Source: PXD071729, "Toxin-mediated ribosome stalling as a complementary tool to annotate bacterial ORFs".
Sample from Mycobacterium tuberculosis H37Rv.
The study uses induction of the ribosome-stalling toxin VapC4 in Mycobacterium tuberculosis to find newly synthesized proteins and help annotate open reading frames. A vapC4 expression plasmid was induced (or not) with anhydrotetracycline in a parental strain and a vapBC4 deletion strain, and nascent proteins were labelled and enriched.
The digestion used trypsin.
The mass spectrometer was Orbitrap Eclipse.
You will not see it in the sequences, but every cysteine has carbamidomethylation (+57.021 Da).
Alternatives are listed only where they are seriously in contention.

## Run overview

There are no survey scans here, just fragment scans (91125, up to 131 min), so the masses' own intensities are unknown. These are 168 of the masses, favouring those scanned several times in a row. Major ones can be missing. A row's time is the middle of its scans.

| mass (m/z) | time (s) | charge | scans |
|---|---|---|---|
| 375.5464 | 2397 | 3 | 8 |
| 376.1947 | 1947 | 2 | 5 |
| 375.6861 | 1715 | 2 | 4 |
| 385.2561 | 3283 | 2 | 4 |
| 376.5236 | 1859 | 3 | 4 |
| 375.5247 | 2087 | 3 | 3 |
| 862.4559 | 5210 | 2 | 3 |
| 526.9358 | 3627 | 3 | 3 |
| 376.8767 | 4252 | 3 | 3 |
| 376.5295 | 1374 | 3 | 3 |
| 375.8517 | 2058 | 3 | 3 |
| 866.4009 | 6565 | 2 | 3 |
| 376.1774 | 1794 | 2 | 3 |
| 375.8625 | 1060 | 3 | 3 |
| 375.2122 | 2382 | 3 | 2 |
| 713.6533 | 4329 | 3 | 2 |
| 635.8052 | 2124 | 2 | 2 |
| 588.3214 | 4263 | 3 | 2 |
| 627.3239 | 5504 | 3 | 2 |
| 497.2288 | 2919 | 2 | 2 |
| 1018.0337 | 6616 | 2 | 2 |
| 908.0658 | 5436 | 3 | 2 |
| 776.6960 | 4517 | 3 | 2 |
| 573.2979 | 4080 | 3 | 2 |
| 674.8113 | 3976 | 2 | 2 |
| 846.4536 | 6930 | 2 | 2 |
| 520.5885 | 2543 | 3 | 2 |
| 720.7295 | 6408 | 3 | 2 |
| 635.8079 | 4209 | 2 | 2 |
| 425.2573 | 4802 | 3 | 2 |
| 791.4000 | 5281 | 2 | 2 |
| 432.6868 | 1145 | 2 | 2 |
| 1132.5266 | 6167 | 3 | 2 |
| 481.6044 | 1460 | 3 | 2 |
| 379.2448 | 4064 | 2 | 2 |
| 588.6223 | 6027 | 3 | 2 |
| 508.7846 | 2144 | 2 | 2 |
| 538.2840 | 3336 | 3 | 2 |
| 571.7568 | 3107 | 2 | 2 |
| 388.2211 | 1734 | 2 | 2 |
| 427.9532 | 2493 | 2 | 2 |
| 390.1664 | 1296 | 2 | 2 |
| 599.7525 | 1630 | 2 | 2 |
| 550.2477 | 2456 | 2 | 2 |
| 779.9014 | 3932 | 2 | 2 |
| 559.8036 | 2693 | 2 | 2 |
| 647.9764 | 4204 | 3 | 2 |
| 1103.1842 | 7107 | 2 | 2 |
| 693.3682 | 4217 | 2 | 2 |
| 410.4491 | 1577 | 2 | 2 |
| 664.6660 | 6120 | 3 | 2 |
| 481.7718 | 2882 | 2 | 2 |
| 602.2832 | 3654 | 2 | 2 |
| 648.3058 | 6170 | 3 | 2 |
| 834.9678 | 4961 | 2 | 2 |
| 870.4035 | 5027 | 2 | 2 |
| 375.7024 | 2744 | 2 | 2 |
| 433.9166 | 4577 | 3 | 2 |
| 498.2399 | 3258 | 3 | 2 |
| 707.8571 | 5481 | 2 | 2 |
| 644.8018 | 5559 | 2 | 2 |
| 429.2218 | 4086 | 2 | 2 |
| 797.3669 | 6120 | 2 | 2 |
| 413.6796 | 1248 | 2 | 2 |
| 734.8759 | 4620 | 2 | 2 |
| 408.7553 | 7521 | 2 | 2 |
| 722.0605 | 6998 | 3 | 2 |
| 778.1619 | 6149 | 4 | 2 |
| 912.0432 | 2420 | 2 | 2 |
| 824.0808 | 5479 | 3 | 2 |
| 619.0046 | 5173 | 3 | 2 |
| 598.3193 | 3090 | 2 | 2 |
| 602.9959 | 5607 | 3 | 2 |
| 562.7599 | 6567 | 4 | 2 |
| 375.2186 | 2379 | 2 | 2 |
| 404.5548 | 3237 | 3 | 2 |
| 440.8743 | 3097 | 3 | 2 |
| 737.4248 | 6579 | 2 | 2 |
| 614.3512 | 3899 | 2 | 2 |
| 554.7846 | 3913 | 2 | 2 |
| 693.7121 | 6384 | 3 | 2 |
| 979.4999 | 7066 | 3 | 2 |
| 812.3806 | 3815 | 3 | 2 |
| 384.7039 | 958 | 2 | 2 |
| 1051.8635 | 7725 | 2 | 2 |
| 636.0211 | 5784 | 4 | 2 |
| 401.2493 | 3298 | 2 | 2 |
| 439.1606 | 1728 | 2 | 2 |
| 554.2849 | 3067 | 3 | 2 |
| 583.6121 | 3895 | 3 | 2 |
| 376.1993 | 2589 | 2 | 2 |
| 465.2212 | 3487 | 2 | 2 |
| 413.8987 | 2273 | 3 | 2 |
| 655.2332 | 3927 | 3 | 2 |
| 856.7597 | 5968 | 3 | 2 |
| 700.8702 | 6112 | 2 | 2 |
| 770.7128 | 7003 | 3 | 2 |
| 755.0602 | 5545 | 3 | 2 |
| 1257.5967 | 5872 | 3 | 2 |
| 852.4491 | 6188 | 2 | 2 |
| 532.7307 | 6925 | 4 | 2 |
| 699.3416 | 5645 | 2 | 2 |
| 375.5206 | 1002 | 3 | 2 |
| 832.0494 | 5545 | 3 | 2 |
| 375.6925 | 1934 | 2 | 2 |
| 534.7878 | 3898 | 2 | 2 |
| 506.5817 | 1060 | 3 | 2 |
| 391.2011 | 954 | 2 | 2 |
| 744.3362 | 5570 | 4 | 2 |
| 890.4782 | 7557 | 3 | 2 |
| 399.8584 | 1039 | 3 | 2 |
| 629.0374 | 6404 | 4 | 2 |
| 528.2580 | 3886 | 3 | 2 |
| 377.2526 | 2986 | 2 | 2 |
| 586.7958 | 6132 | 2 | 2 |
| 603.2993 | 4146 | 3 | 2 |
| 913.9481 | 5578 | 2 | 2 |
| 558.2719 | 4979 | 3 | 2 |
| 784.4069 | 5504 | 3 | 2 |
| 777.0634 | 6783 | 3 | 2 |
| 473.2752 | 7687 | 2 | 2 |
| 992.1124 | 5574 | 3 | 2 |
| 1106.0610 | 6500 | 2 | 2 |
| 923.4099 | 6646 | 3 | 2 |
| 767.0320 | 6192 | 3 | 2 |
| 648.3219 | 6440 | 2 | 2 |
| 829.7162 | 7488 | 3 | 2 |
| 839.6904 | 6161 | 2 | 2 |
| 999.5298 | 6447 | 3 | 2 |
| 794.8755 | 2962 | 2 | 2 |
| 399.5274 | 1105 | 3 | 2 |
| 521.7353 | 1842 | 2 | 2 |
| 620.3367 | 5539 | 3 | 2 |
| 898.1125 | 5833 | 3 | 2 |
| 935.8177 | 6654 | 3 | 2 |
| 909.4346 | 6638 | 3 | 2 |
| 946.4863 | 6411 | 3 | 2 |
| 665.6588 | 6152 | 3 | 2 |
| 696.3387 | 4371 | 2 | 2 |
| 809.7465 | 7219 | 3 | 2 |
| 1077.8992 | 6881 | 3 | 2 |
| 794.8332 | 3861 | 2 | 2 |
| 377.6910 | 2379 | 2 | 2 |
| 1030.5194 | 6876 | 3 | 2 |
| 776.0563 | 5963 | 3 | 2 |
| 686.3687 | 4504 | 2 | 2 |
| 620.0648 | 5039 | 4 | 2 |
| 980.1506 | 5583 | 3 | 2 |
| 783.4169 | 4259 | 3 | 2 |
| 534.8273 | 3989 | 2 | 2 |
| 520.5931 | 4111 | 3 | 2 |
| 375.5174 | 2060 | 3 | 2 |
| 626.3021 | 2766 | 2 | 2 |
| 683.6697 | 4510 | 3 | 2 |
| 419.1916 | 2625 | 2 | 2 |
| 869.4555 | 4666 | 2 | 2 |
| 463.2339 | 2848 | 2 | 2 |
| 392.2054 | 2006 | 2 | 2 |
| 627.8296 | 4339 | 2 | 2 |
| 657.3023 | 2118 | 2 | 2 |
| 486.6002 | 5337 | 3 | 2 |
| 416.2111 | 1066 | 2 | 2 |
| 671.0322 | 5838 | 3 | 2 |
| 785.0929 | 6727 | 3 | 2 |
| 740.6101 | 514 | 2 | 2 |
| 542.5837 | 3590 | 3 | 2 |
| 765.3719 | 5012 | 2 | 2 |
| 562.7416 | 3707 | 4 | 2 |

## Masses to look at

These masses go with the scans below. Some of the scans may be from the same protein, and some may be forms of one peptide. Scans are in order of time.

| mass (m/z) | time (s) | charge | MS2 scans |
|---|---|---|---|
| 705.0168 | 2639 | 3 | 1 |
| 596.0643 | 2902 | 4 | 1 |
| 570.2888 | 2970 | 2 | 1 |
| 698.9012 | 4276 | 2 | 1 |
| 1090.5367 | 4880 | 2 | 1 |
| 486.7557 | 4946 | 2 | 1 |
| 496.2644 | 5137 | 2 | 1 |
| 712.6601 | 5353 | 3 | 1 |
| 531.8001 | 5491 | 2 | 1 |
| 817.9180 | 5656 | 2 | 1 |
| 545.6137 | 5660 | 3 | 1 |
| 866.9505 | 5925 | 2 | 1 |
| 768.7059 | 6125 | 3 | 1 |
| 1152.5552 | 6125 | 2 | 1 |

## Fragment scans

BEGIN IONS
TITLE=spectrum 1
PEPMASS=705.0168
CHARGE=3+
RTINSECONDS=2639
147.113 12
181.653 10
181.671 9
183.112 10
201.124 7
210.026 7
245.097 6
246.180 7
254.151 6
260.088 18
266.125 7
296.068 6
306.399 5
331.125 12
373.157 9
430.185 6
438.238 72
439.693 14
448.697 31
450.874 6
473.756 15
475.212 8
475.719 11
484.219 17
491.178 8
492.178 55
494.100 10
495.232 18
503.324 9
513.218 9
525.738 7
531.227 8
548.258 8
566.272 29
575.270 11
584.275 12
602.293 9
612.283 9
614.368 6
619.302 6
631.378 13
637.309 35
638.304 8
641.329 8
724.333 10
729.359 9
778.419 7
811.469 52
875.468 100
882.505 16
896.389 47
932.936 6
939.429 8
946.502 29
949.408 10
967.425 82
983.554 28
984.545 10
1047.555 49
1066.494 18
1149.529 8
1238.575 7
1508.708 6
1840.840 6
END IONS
Annotated peaks: {"147.113": "y1", "246.180": "y2", "503.324": "y5", "631.378": "y6", "778.419": "y7", "875.468": "y8", "438.238": "y8 2+", "946.502": "y9", "473.756": "y9 2+", "1047.555": "y10", "266.125": "b3", "495.232": "b6", "566.272": "b7", "637.309": "b8", "724.333": "b9", "896.389": "b11", "448.697": "b11 2+", "967.425": "b12", "484.219": "b12 2+", "1066.494": "b13", "584.275": "b14 2+", "1238.575": "b15", "811.469": "y8-CH4SO", "882.505": "y9-CH4SO", "983.554": "y10-CH4SO", "548.258": "b7-H2O", "619.302": "b8-H2O", "439.693": "b11-H2O 2+", "949.408": "b12-H2O", "475.212": "b12-H2O 2+", "1149.529": "b14-H2O", "575.270": "b14-H2O 2+", "939.429": "a12", "183.112": "int(VT-H2O)", "201.124": "int(VT)", "245.097": "int(PM(ox))", "260.088": "int(SGD)", "331.125": "int(ASGD)", "373.157": "int(PM(ox)Q)", "531.227": "int(PM(ox)QGT)"}
Assignment: GAHTGAAASGDAVTAPM(ox)QGTVVK
Conf.: confident, 99%
Could also be: none

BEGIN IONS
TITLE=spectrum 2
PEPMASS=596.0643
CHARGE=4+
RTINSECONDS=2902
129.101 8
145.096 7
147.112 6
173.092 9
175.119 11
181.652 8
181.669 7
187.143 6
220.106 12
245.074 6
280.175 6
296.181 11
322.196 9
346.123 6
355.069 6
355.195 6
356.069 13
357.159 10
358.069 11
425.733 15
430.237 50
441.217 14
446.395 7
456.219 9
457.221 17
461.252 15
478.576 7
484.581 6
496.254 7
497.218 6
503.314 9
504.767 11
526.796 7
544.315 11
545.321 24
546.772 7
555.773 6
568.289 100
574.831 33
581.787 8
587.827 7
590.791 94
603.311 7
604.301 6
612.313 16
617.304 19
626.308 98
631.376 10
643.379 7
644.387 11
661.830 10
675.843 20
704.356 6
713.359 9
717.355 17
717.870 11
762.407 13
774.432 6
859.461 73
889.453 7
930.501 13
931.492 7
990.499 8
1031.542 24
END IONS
Compared with scan 1, this peptide measures about 268.20 Da heavier. Shared peaks include that scan's y1, y5 and y6.
Annotated peaks: {"147.112": "y1", "503.314": "y5", "631.376": "y6", "762.407": "y7", "859.461": "y8", "430.237": "y8 2+", "930.501": "y9", "1031.542": "y10", "425.733": "b9 2+", "461.252": "b10 2+", "504.767": "b11 2+", "590.791": "b13 2+", "626.308": "b14 2+", "675.843": "b15 2+", "484.581": "b16 3+", "129.101": "y1-H2O", "496.254": "b11-NH3 2+", "581.787": "b13-H2O 2+", "617.304": "b14-H2O 2+", "717.355": "b16-H2O 2+", "145.096": "int(TA-CO)", "173.092": "int(TA)", "357.159": "int(PMQ)"}
Assignment: KRGAHTGAAASGDAVTAPMQGTVVK
Conf.: confident, 99%
Could also be: none

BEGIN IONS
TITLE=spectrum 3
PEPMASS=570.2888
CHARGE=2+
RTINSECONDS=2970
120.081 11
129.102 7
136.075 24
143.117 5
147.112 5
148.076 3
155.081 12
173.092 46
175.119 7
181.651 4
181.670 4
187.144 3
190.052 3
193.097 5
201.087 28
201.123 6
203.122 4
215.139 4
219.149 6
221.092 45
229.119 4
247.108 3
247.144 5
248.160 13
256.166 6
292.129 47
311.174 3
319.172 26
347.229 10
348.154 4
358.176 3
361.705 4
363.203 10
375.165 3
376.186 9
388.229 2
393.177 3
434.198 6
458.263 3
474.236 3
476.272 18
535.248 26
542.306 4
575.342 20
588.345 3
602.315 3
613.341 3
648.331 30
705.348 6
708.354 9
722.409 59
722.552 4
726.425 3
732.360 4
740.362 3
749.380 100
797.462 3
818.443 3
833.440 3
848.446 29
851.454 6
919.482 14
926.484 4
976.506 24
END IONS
Annotated peaks: {"175.119": "y1", "319.172": "y3", "434.198": "y4", "535.248": "y5", "648.331": "y6", "749.380": "y7", "848.446": "y8", "919.482": "y9", "976.506": "y10", "221.092": "b2", "292.129": "b3", "474.236": "b5-H2O", "193.097": "a2", "187.144": "int(TL-CO)", "201.123": "int(VT)", "215.139": "int(TL)", "136.075": "immonium Y"}
Assignment: YGAVTLTDSGR
Conf.: confident, 99%
Could also be: none

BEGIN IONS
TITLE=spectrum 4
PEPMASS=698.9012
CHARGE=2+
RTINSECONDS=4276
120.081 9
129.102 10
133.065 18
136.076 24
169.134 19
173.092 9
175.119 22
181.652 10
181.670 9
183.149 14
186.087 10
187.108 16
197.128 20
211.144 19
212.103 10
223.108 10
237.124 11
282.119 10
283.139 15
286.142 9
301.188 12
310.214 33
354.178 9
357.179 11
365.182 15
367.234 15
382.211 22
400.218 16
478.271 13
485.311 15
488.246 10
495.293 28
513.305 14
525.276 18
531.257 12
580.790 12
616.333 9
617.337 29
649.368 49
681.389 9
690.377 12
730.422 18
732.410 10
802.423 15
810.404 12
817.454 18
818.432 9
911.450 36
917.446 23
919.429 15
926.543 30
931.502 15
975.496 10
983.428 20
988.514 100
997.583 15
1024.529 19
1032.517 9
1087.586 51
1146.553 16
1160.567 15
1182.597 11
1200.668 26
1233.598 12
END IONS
Annotated peaks: {"175.119": "y1", "617.337": "y7", "730.422": "y8", "817.454": "y9", "931.502": "y10", "988.514": "y11", "1087.586": "y12", "1200.668": "y13", "649.368": "y14 2+", "197.128": "b2", "310.214": "b3", "169.134": "a2", "690.377": "p-NH3 2+", "367.234": "int(PLVG)"}
Assignment: VPLVGNSLGGGTAVR
Conf.: confident, 99%
Could also be: none

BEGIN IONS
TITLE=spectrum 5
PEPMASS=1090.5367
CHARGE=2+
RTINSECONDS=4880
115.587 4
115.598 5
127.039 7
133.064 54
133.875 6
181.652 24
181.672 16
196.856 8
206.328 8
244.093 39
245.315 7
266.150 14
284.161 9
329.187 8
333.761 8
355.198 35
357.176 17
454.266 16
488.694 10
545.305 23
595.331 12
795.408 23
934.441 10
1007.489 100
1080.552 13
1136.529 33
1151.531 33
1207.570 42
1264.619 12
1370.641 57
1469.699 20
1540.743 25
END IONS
Annotated peaks: {"595.331": "y5", "795.408": "y7", "1007.489": "y9", "1136.529": "y10", "1207.570": "y11", "1370.641": "y12", "1469.699": "y13", "1540.743": "y14", "244.093": "b3", "357.176": "b4", "266.150": "int(PSV-H2O)", "284.161": "int(PSV)", "355.198": "int(GLPS)", "454.266": "int(PSVAV)"}
Assignment: DAGLPSVAVYAEPDAESPHVR
Conf.: confident, 99%
Could also be: none

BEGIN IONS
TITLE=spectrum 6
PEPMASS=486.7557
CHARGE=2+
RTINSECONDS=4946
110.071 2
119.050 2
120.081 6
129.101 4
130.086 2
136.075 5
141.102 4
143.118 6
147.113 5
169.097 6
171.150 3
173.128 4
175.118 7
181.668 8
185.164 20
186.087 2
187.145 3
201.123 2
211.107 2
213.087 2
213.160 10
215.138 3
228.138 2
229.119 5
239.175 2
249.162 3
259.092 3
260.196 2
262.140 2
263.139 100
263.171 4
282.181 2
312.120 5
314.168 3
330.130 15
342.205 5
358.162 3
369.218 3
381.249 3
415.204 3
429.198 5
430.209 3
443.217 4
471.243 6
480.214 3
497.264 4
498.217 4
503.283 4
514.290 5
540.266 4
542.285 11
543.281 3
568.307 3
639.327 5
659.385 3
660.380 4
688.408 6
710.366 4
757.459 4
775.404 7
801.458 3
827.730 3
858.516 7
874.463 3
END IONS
Annotated peaks: {"263.139": "y2", "213.160": "b2", "342.205": "b3", "471.243": "b4", "542.285": "b5", "639.327": "b6", "710.366": "b7", "185.164": "a2", "514.290": "a5", "141.102": "int(AP-CO)", "169.097": "int(AP)", "201.123": "int(VE-CO)", "211.107": "int(VE-H2O)", "229.119": "int(VE)", "259.092": "int(EE)", "312.120": "int(EEA-H2O)", "330.130": "int(EEA)", "358.162": "int(VEE)", "429.198": "int(VEEA)", "120.081": "immonium F"}
Assignment: LVEEAPAPF
Conf.: confident, 98%
Could also be: none

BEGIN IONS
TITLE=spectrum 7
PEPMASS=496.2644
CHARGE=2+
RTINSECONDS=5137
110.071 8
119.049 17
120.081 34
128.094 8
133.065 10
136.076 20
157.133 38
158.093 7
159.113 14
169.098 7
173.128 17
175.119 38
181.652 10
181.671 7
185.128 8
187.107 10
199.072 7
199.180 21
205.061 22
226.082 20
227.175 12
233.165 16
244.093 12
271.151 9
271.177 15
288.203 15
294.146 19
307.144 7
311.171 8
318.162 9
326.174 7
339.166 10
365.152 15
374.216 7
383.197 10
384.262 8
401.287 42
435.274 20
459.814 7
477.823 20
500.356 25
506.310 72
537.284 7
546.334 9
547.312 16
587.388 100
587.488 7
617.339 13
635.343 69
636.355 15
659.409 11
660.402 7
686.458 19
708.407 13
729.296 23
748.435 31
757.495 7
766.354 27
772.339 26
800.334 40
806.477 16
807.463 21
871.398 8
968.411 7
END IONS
Annotated peaks: {"175.119": "y1", "288.203": "y2", "435.274": "y3", "506.310": "y4", "748.435": "y6", "244.093": "b2", "158.093": "y1-NH3", "271.177": "y2-NH3", "617.339": "y5-H2O", "226.082": "b2-H2O", "339.166": "b3-H2O", "120.081": "immonium F"}
Assignment: ENLEAFLR
Conf.: confident, 99%
Could also be: none

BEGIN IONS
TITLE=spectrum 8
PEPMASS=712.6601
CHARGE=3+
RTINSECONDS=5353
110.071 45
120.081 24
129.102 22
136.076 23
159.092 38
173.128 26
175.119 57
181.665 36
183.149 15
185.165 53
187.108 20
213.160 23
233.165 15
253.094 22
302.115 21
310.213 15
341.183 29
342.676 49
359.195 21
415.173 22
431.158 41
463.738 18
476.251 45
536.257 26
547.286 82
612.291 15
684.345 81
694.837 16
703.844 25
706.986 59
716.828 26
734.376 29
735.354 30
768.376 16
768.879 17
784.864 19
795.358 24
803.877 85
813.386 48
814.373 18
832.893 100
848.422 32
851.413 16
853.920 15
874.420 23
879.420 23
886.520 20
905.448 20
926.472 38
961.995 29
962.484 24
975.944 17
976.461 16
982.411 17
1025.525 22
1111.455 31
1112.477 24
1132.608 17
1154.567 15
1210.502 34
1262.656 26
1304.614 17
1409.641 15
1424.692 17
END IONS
Annotated peaks: {"175.119": "y1", "476.251": "y4", "547.286": "y5", "684.345": "y6", "342.676": "y6 2+", "813.386": "y7", "926.472": "y8", "463.738": "y8 2+", "1025.525": "y9", "1154.567": "y10", "735.354": "y13 2+", "803.877": "y14 2+", "612.291": "y16 3+", "302.115": "b2", "431.158": "b3", "1111.455": "b9", "1210.502": "b10", "795.358": "b13 2+", "706.986": "p-NH3 3+", "185.165": "int(VL-CO)", "187.108": "int(VS)", "213.160": "int(VL)", "253.094": "int(HD)", "110.071": "immonium H", "159.092": "immonium W"}
Assignment: WDEVHDEAEVLEHAVSDR
Conf.: confident, 99%
Could also be: none

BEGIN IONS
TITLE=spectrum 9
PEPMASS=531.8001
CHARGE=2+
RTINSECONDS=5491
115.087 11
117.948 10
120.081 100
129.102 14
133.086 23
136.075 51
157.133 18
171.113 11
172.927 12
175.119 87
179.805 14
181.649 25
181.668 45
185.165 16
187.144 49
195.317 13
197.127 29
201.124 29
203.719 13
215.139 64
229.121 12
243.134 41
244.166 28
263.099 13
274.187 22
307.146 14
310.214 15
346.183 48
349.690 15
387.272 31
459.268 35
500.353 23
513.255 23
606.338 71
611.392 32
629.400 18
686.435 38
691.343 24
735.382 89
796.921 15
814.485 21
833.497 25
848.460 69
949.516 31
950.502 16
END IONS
Annotated peaks: {"175.119": "y1", "346.183": "y4", "459.268": "y5", "606.338": "y6", "735.382": "y7", "848.460": "y8", "949.516": "y9", "215.139": "b2", "197.127": "b2-H2O", "310.214": "b3-H2O", "187.144": "a2", "171.113": "int(LG)", "243.134": "int(IE)", "120.081": "immonium F"}
Assignment: LTIEFLGGGR
Conf.: confident, 99%
Could also be: none

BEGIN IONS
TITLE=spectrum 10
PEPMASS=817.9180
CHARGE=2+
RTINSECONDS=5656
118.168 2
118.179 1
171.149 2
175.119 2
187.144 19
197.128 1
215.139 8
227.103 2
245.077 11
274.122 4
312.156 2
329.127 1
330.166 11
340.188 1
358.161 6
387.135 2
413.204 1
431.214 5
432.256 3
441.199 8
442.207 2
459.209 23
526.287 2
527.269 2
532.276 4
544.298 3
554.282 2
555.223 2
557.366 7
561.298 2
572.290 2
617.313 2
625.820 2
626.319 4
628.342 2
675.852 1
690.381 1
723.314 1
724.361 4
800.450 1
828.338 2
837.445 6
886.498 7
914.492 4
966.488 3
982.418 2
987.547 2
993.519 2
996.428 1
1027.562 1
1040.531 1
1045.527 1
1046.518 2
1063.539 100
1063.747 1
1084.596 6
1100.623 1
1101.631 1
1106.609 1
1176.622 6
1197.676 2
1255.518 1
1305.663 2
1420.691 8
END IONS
Annotated peaks: {"175.119": "y1", "432.256": "y4", "561.298": "y5", "724.361": "y6", "837.445": "y7", "966.488": "y8", "1063.539": "y9", "532.276": "y9 2+", "1176.622": "y10", "1305.663": "y11", "1420.691": "y12", "215.139": "b2", "330.166": "b3", "459.209": "b4", "572.290": "b5", "1045.527": "y9-H2O", "1046.518": "y9-NH3", "197.128": "b2-H2O", "312.156": "b3-H2O", "441.199": "b4-H2O", "554.282": "b5-H2O", "187.144": "a2", "431.214": "a4", "544.298": "a5", "227.103": "int(PE)", "245.077": "int(DE)", "340.188": "int(EIP)", "358.161": "int(IDE)"}
Assignment: TIDEIPELYESAVR
Conf.: confident, 99%
Could also be: none
Likely co-fragmented peptide: LCPAPCEPACVLGINQDPVTIK (3+, m/z 818.07): b2 274.122, y5 557.366, y7 800.450, b7 828.338, y8 914.492, b9 996.428, y10 1084.596, y11 1197.676, b11 1255.518

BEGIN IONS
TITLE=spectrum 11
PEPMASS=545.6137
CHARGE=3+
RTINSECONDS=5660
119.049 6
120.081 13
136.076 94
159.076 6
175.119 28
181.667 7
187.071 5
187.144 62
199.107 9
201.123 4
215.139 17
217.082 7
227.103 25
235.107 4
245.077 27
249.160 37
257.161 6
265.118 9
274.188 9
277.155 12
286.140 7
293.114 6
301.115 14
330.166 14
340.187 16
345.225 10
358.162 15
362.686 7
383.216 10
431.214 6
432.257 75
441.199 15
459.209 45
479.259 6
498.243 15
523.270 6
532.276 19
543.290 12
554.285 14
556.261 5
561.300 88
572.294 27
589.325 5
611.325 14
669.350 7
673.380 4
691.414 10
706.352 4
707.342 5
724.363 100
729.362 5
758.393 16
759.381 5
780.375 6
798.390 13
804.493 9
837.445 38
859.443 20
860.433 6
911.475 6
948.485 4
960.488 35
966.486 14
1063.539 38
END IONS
Same neutral mass as scan 10, in a different charge state and at about the same time. The peaks in common include that scan's y1, y4, y5, y6, y7, y8, y9 and y9 2+.
Annotated peaks: {"175.119": "y1", "274.188": "y2", "345.225": "y3", "432.257": "y4", "561.300": "y5", "724.363": "y6", "362.686": "y6 2+", "837.445": "y7", "966.486": "y8", "1063.539": "y9", "532.276": "y9 2+", "215.139": "b2", "330.166": "b3", "459.209": "b4", "572.294": "b5", "669.350": "b6", "798.390": "b7", "911.475": "b8", "257.161": "y2-NH3", "543.290": "y5-H2O", "706.352": "y6-H2O", "707.342": "y6-NH3", "948.485": "y8-H2O", "523.270": "y9-H2O 2+", "758.393": "y13-H2O 2+", "441.199": "b4-H2O", "554.285": "b5-H2O", "780.375": "b7-H2O", "187.144": "a2", "431.214": "a4", "159.076": "int(SA)", "199.107": "int(PE-CO)", "217.082": "int(ES)", "227.103": "int(PE)", "245.077": "int(DE)", "249.160": "int(LY-CO)", "265.118": "int(YE-CO)", "277.155": "int(LY)", "293.114": "int(YE)", "340.187": "int(EIP)", "358.162": "int(IDE)", "136.076": "immonium Y"}
Assignment: TIDEIPELYESAVR
Conf.: confident, 99%
Could also be: none

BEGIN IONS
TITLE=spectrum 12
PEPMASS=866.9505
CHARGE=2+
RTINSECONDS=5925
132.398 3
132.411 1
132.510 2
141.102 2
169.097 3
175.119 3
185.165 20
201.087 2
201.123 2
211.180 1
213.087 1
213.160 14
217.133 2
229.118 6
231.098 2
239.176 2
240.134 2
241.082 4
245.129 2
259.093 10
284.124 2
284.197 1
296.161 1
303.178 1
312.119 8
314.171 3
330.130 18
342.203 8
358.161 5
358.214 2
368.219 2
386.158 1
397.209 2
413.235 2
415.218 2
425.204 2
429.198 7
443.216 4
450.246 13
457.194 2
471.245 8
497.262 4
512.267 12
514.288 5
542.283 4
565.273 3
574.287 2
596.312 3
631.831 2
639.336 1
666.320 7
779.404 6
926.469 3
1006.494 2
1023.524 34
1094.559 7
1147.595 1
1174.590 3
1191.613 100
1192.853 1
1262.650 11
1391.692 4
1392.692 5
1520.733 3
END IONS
Against scan 6, the neutral mass is about 760.39 Da heavier. Shared peaks include scan 6's b2, b3, b4, b5 and b6. Moved by the same mass: scan 6's y2 to 1023.524 (y8 here).
Annotated peaks: {"175.119": "y1", "303.178": "y2", "450.246": "y3", "565.273": "y4", "666.320": "y5", "779.404": "y6", "926.469": "y7", "1023.524": "y8", "512.267": "y8 2+", "1094.559": "y9", "1191.613": "y10", "596.312": "y10 2+", "1262.650": "y11", "631.831": "y11 2+", "1391.692": "y12", "1520.733": "y13", "213.160": "b2", "342.203": "b3", "471.245": "b4", "542.283": "b5", "639.336": "b6", "1006.494": "y8-NH3", "1174.590": "y10-NH3", "185.165": "a2", "514.288": "a5", "141.102": "int(AP-CO)", "169.097": "int(AP)", "201.087": "int(EA)", "201.123": "int(VE-CO)", "217.133": "int(PF-CO)", "229.118": "int(VE)", "231.098": "int(EE-CO)", "240.134": "int(APA)", "241.082": "int(EE-H2O)", "245.129": "int(PF)", "259.093": "int(EE)", "312.119": "int(EEA-H2O)", "330.130": "int(EEA)", "358.161": "int(VEE)", "358.214": "int(PFL)", "429.198": "int(VEEA)", "574.287": "int(PFLTD)", "1392.692": "y12 iso1"}
Assignment: LVEEAPAPFLTDFQR
Conf.: confident, 99%
Could also be: none

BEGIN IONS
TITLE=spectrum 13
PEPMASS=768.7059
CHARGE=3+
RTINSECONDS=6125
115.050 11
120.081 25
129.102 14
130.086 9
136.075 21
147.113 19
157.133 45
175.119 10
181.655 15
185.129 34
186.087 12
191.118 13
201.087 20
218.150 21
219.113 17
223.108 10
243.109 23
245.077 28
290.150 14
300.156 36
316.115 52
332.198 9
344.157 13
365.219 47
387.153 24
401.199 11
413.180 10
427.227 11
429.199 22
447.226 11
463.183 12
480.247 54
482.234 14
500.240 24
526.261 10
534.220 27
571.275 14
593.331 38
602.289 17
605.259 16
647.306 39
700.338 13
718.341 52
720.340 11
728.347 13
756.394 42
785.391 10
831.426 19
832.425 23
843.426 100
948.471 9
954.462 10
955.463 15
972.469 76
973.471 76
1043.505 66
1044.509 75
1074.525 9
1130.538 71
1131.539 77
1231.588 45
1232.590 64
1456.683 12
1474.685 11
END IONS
Annotated peaks: {"147.113": "y1", "218.150": "y2", "365.219": "y3", "480.247": "y4", "593.331": "y5", "756.394": "y6", "843.426": "y7", "972.469": "y8", "1043.505": "y9", "1130.538": "y10", "1231.588": "y11", "185.129": "b2", "300.156": "b3", "429.199": "b4", "500.240": "b5", "647.306": "b6", "718.341": "b7", "831.426": "b8", "129.102": "y1-H2O", "130.086": "y1-NH3", "954.462": "y8-H2O", "728.347": "y14-H2O 2+", "700.338": "b7-H2O", "157.133": "a2", "115.050": "int(GG)", "186.087": "int(GQ)", "191.118": "int(AF-CO)", "201.087": "int(EA)", "219.113": "int(AF)", "243.109": "int(GGQ)", "245.077": "int(DE)", "290.150": "int(AFA)", "316.115": "int(ADE)", "332.198": "int(FAL)", "344.157": "int(GGQT)", "387.153": "int(ADEA)", "447.226": "int(LDFA)", "463.183": "int(DEAF)", "120.081": "immonium F", "136.075": "immonium Y", "973.471": "y8 iso1", "1044.509": "y9 iso1", "1131.539": "y10 iso1", "1232.590": "y11 iso1"}
Assignment: LADEAFALGGQTSAESYLDFAK
Conf.: confident, 99%
Could also be: none

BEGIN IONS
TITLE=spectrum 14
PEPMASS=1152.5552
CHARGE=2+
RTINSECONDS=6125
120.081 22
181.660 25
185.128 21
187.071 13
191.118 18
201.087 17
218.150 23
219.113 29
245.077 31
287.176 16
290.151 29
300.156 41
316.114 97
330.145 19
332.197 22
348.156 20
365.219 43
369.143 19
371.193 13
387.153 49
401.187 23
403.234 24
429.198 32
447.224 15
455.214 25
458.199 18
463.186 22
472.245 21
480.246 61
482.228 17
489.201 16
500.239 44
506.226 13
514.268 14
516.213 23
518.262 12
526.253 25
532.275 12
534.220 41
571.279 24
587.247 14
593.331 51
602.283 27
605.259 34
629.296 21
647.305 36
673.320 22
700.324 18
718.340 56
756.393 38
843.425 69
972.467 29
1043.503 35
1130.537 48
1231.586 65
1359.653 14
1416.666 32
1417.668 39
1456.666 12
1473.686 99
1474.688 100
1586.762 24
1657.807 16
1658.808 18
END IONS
Same neutral mass as scan 13, at another charge and at about the same time. Shared peaks include scan 13's y4, y5, y6, y7, y8, y9, y10 and y11.
Annotated peaks: {"218.150": "y2", "365.219": "y3", "480.246": "y4", "593.331": "y5", "756.393": "y6", "843.425": "y7", "972.467": "y8", "1043.503": "y9", "1130.537": "y10", "1231.586": "y11", "1359.653": "y12", "1416.666": "y13", "1473.686": "y14", "1586.762": "y15", "1657.807": "y16", "185.128": "b2", "300.156": "b3", "429.198": "b4", "500.239": "b5", "647.305": "b6", "718.340": "b7", "1456.666": "y14-NH3", "482.228": "b5-H2O", "629.296": "b6-H2O", "700.324": "b7-H2O", "187.071": "int(AD)", "191.118": "int(AF-CO)", "201.087": "int(EA)", "219.113": "int(AF)", "245.077": "int(DE)", "290.151": "int(AFA)", "316.114": "int(ADE)", "330.145": "int(EAF-H2O)", "332.197": "int(FAL)", "348.156": "int(EAF)", "387.153": "int(ADEA)", "403.234": "int(AFAL)", "447.224": "int(LDFA)", "463.186": "int(DEAF)", "120.081": "immonium F", "1417.668": "y13 iso1", "1474.688": "y14 iso1", "1658.808": "y16 iso1"}
Assignment: LADEAFALGGQTSAESYLDFAK
Conf.: confident, 99%
Could also be: none

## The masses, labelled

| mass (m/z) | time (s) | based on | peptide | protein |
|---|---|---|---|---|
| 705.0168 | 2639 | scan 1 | GAHTGAAASGDAVTAPM(ox)QGTVVK | accA3 |
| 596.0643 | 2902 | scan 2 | KRGAHTGAAASGDAVTAPMQGTVVK | accA3 |
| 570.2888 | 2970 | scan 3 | YGAVTLTDSGR | Manganese transport regulator (A0A045JFF4) |
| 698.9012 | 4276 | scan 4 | VPLVGNSLGGGTAVR | hsaD |
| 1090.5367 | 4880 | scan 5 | DAGLPSVAVYAEPDAESPHVR | accA3 |
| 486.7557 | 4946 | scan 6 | LVEEAPAPF | accA3 |
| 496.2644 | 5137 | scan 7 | ENLEAFLR | hsaD |
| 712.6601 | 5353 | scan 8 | WDEVHDEAEVLEHAVSDR | Manganese transport regulator (A0A045JFF4) |
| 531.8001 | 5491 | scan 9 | LTIEFLGGGR | hsaD |
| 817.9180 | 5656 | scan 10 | TIDEIPELYESAVR | accA3 |
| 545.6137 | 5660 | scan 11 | TIDEIPELYESAVR | accA3 |
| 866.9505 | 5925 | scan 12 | LVEEAPAPFLTDFQR | accA3 |
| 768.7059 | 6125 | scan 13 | LADEAFALGGQTSAESYLDFAK | accA3 |
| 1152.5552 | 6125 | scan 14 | LADEAFALGGQTSAESYLDFAK | accA3 |

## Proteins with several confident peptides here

- Scans 1, 2, 5, 6, 10, 11, 12, 13 and 14: 7 peptides of Biotin-dependent acyl-coenzyme A carboxylase alpha3 subunit (accA3, P96890). These scans cover residues 33-75, 183-196, 248-262 and 520-544 of its 600 residues.
- Scans 3 and 8: 2 peptides of Manganese transport regulator (ideR_2, A0A045JFF4). These scans cover residues 66-76 and 101-118 of its 228 residues.
- Scans 4, 7 and 9: 3 peptides of 4,5:9,10-diseco-3-hydroxy-5,9,17-trioxoandrosta-1(10),2-diene-4-oate hydrolase (hsaD, P9WNH5). These scans cover residues 108-122, 168-175 and 282-291 of its 291 residues.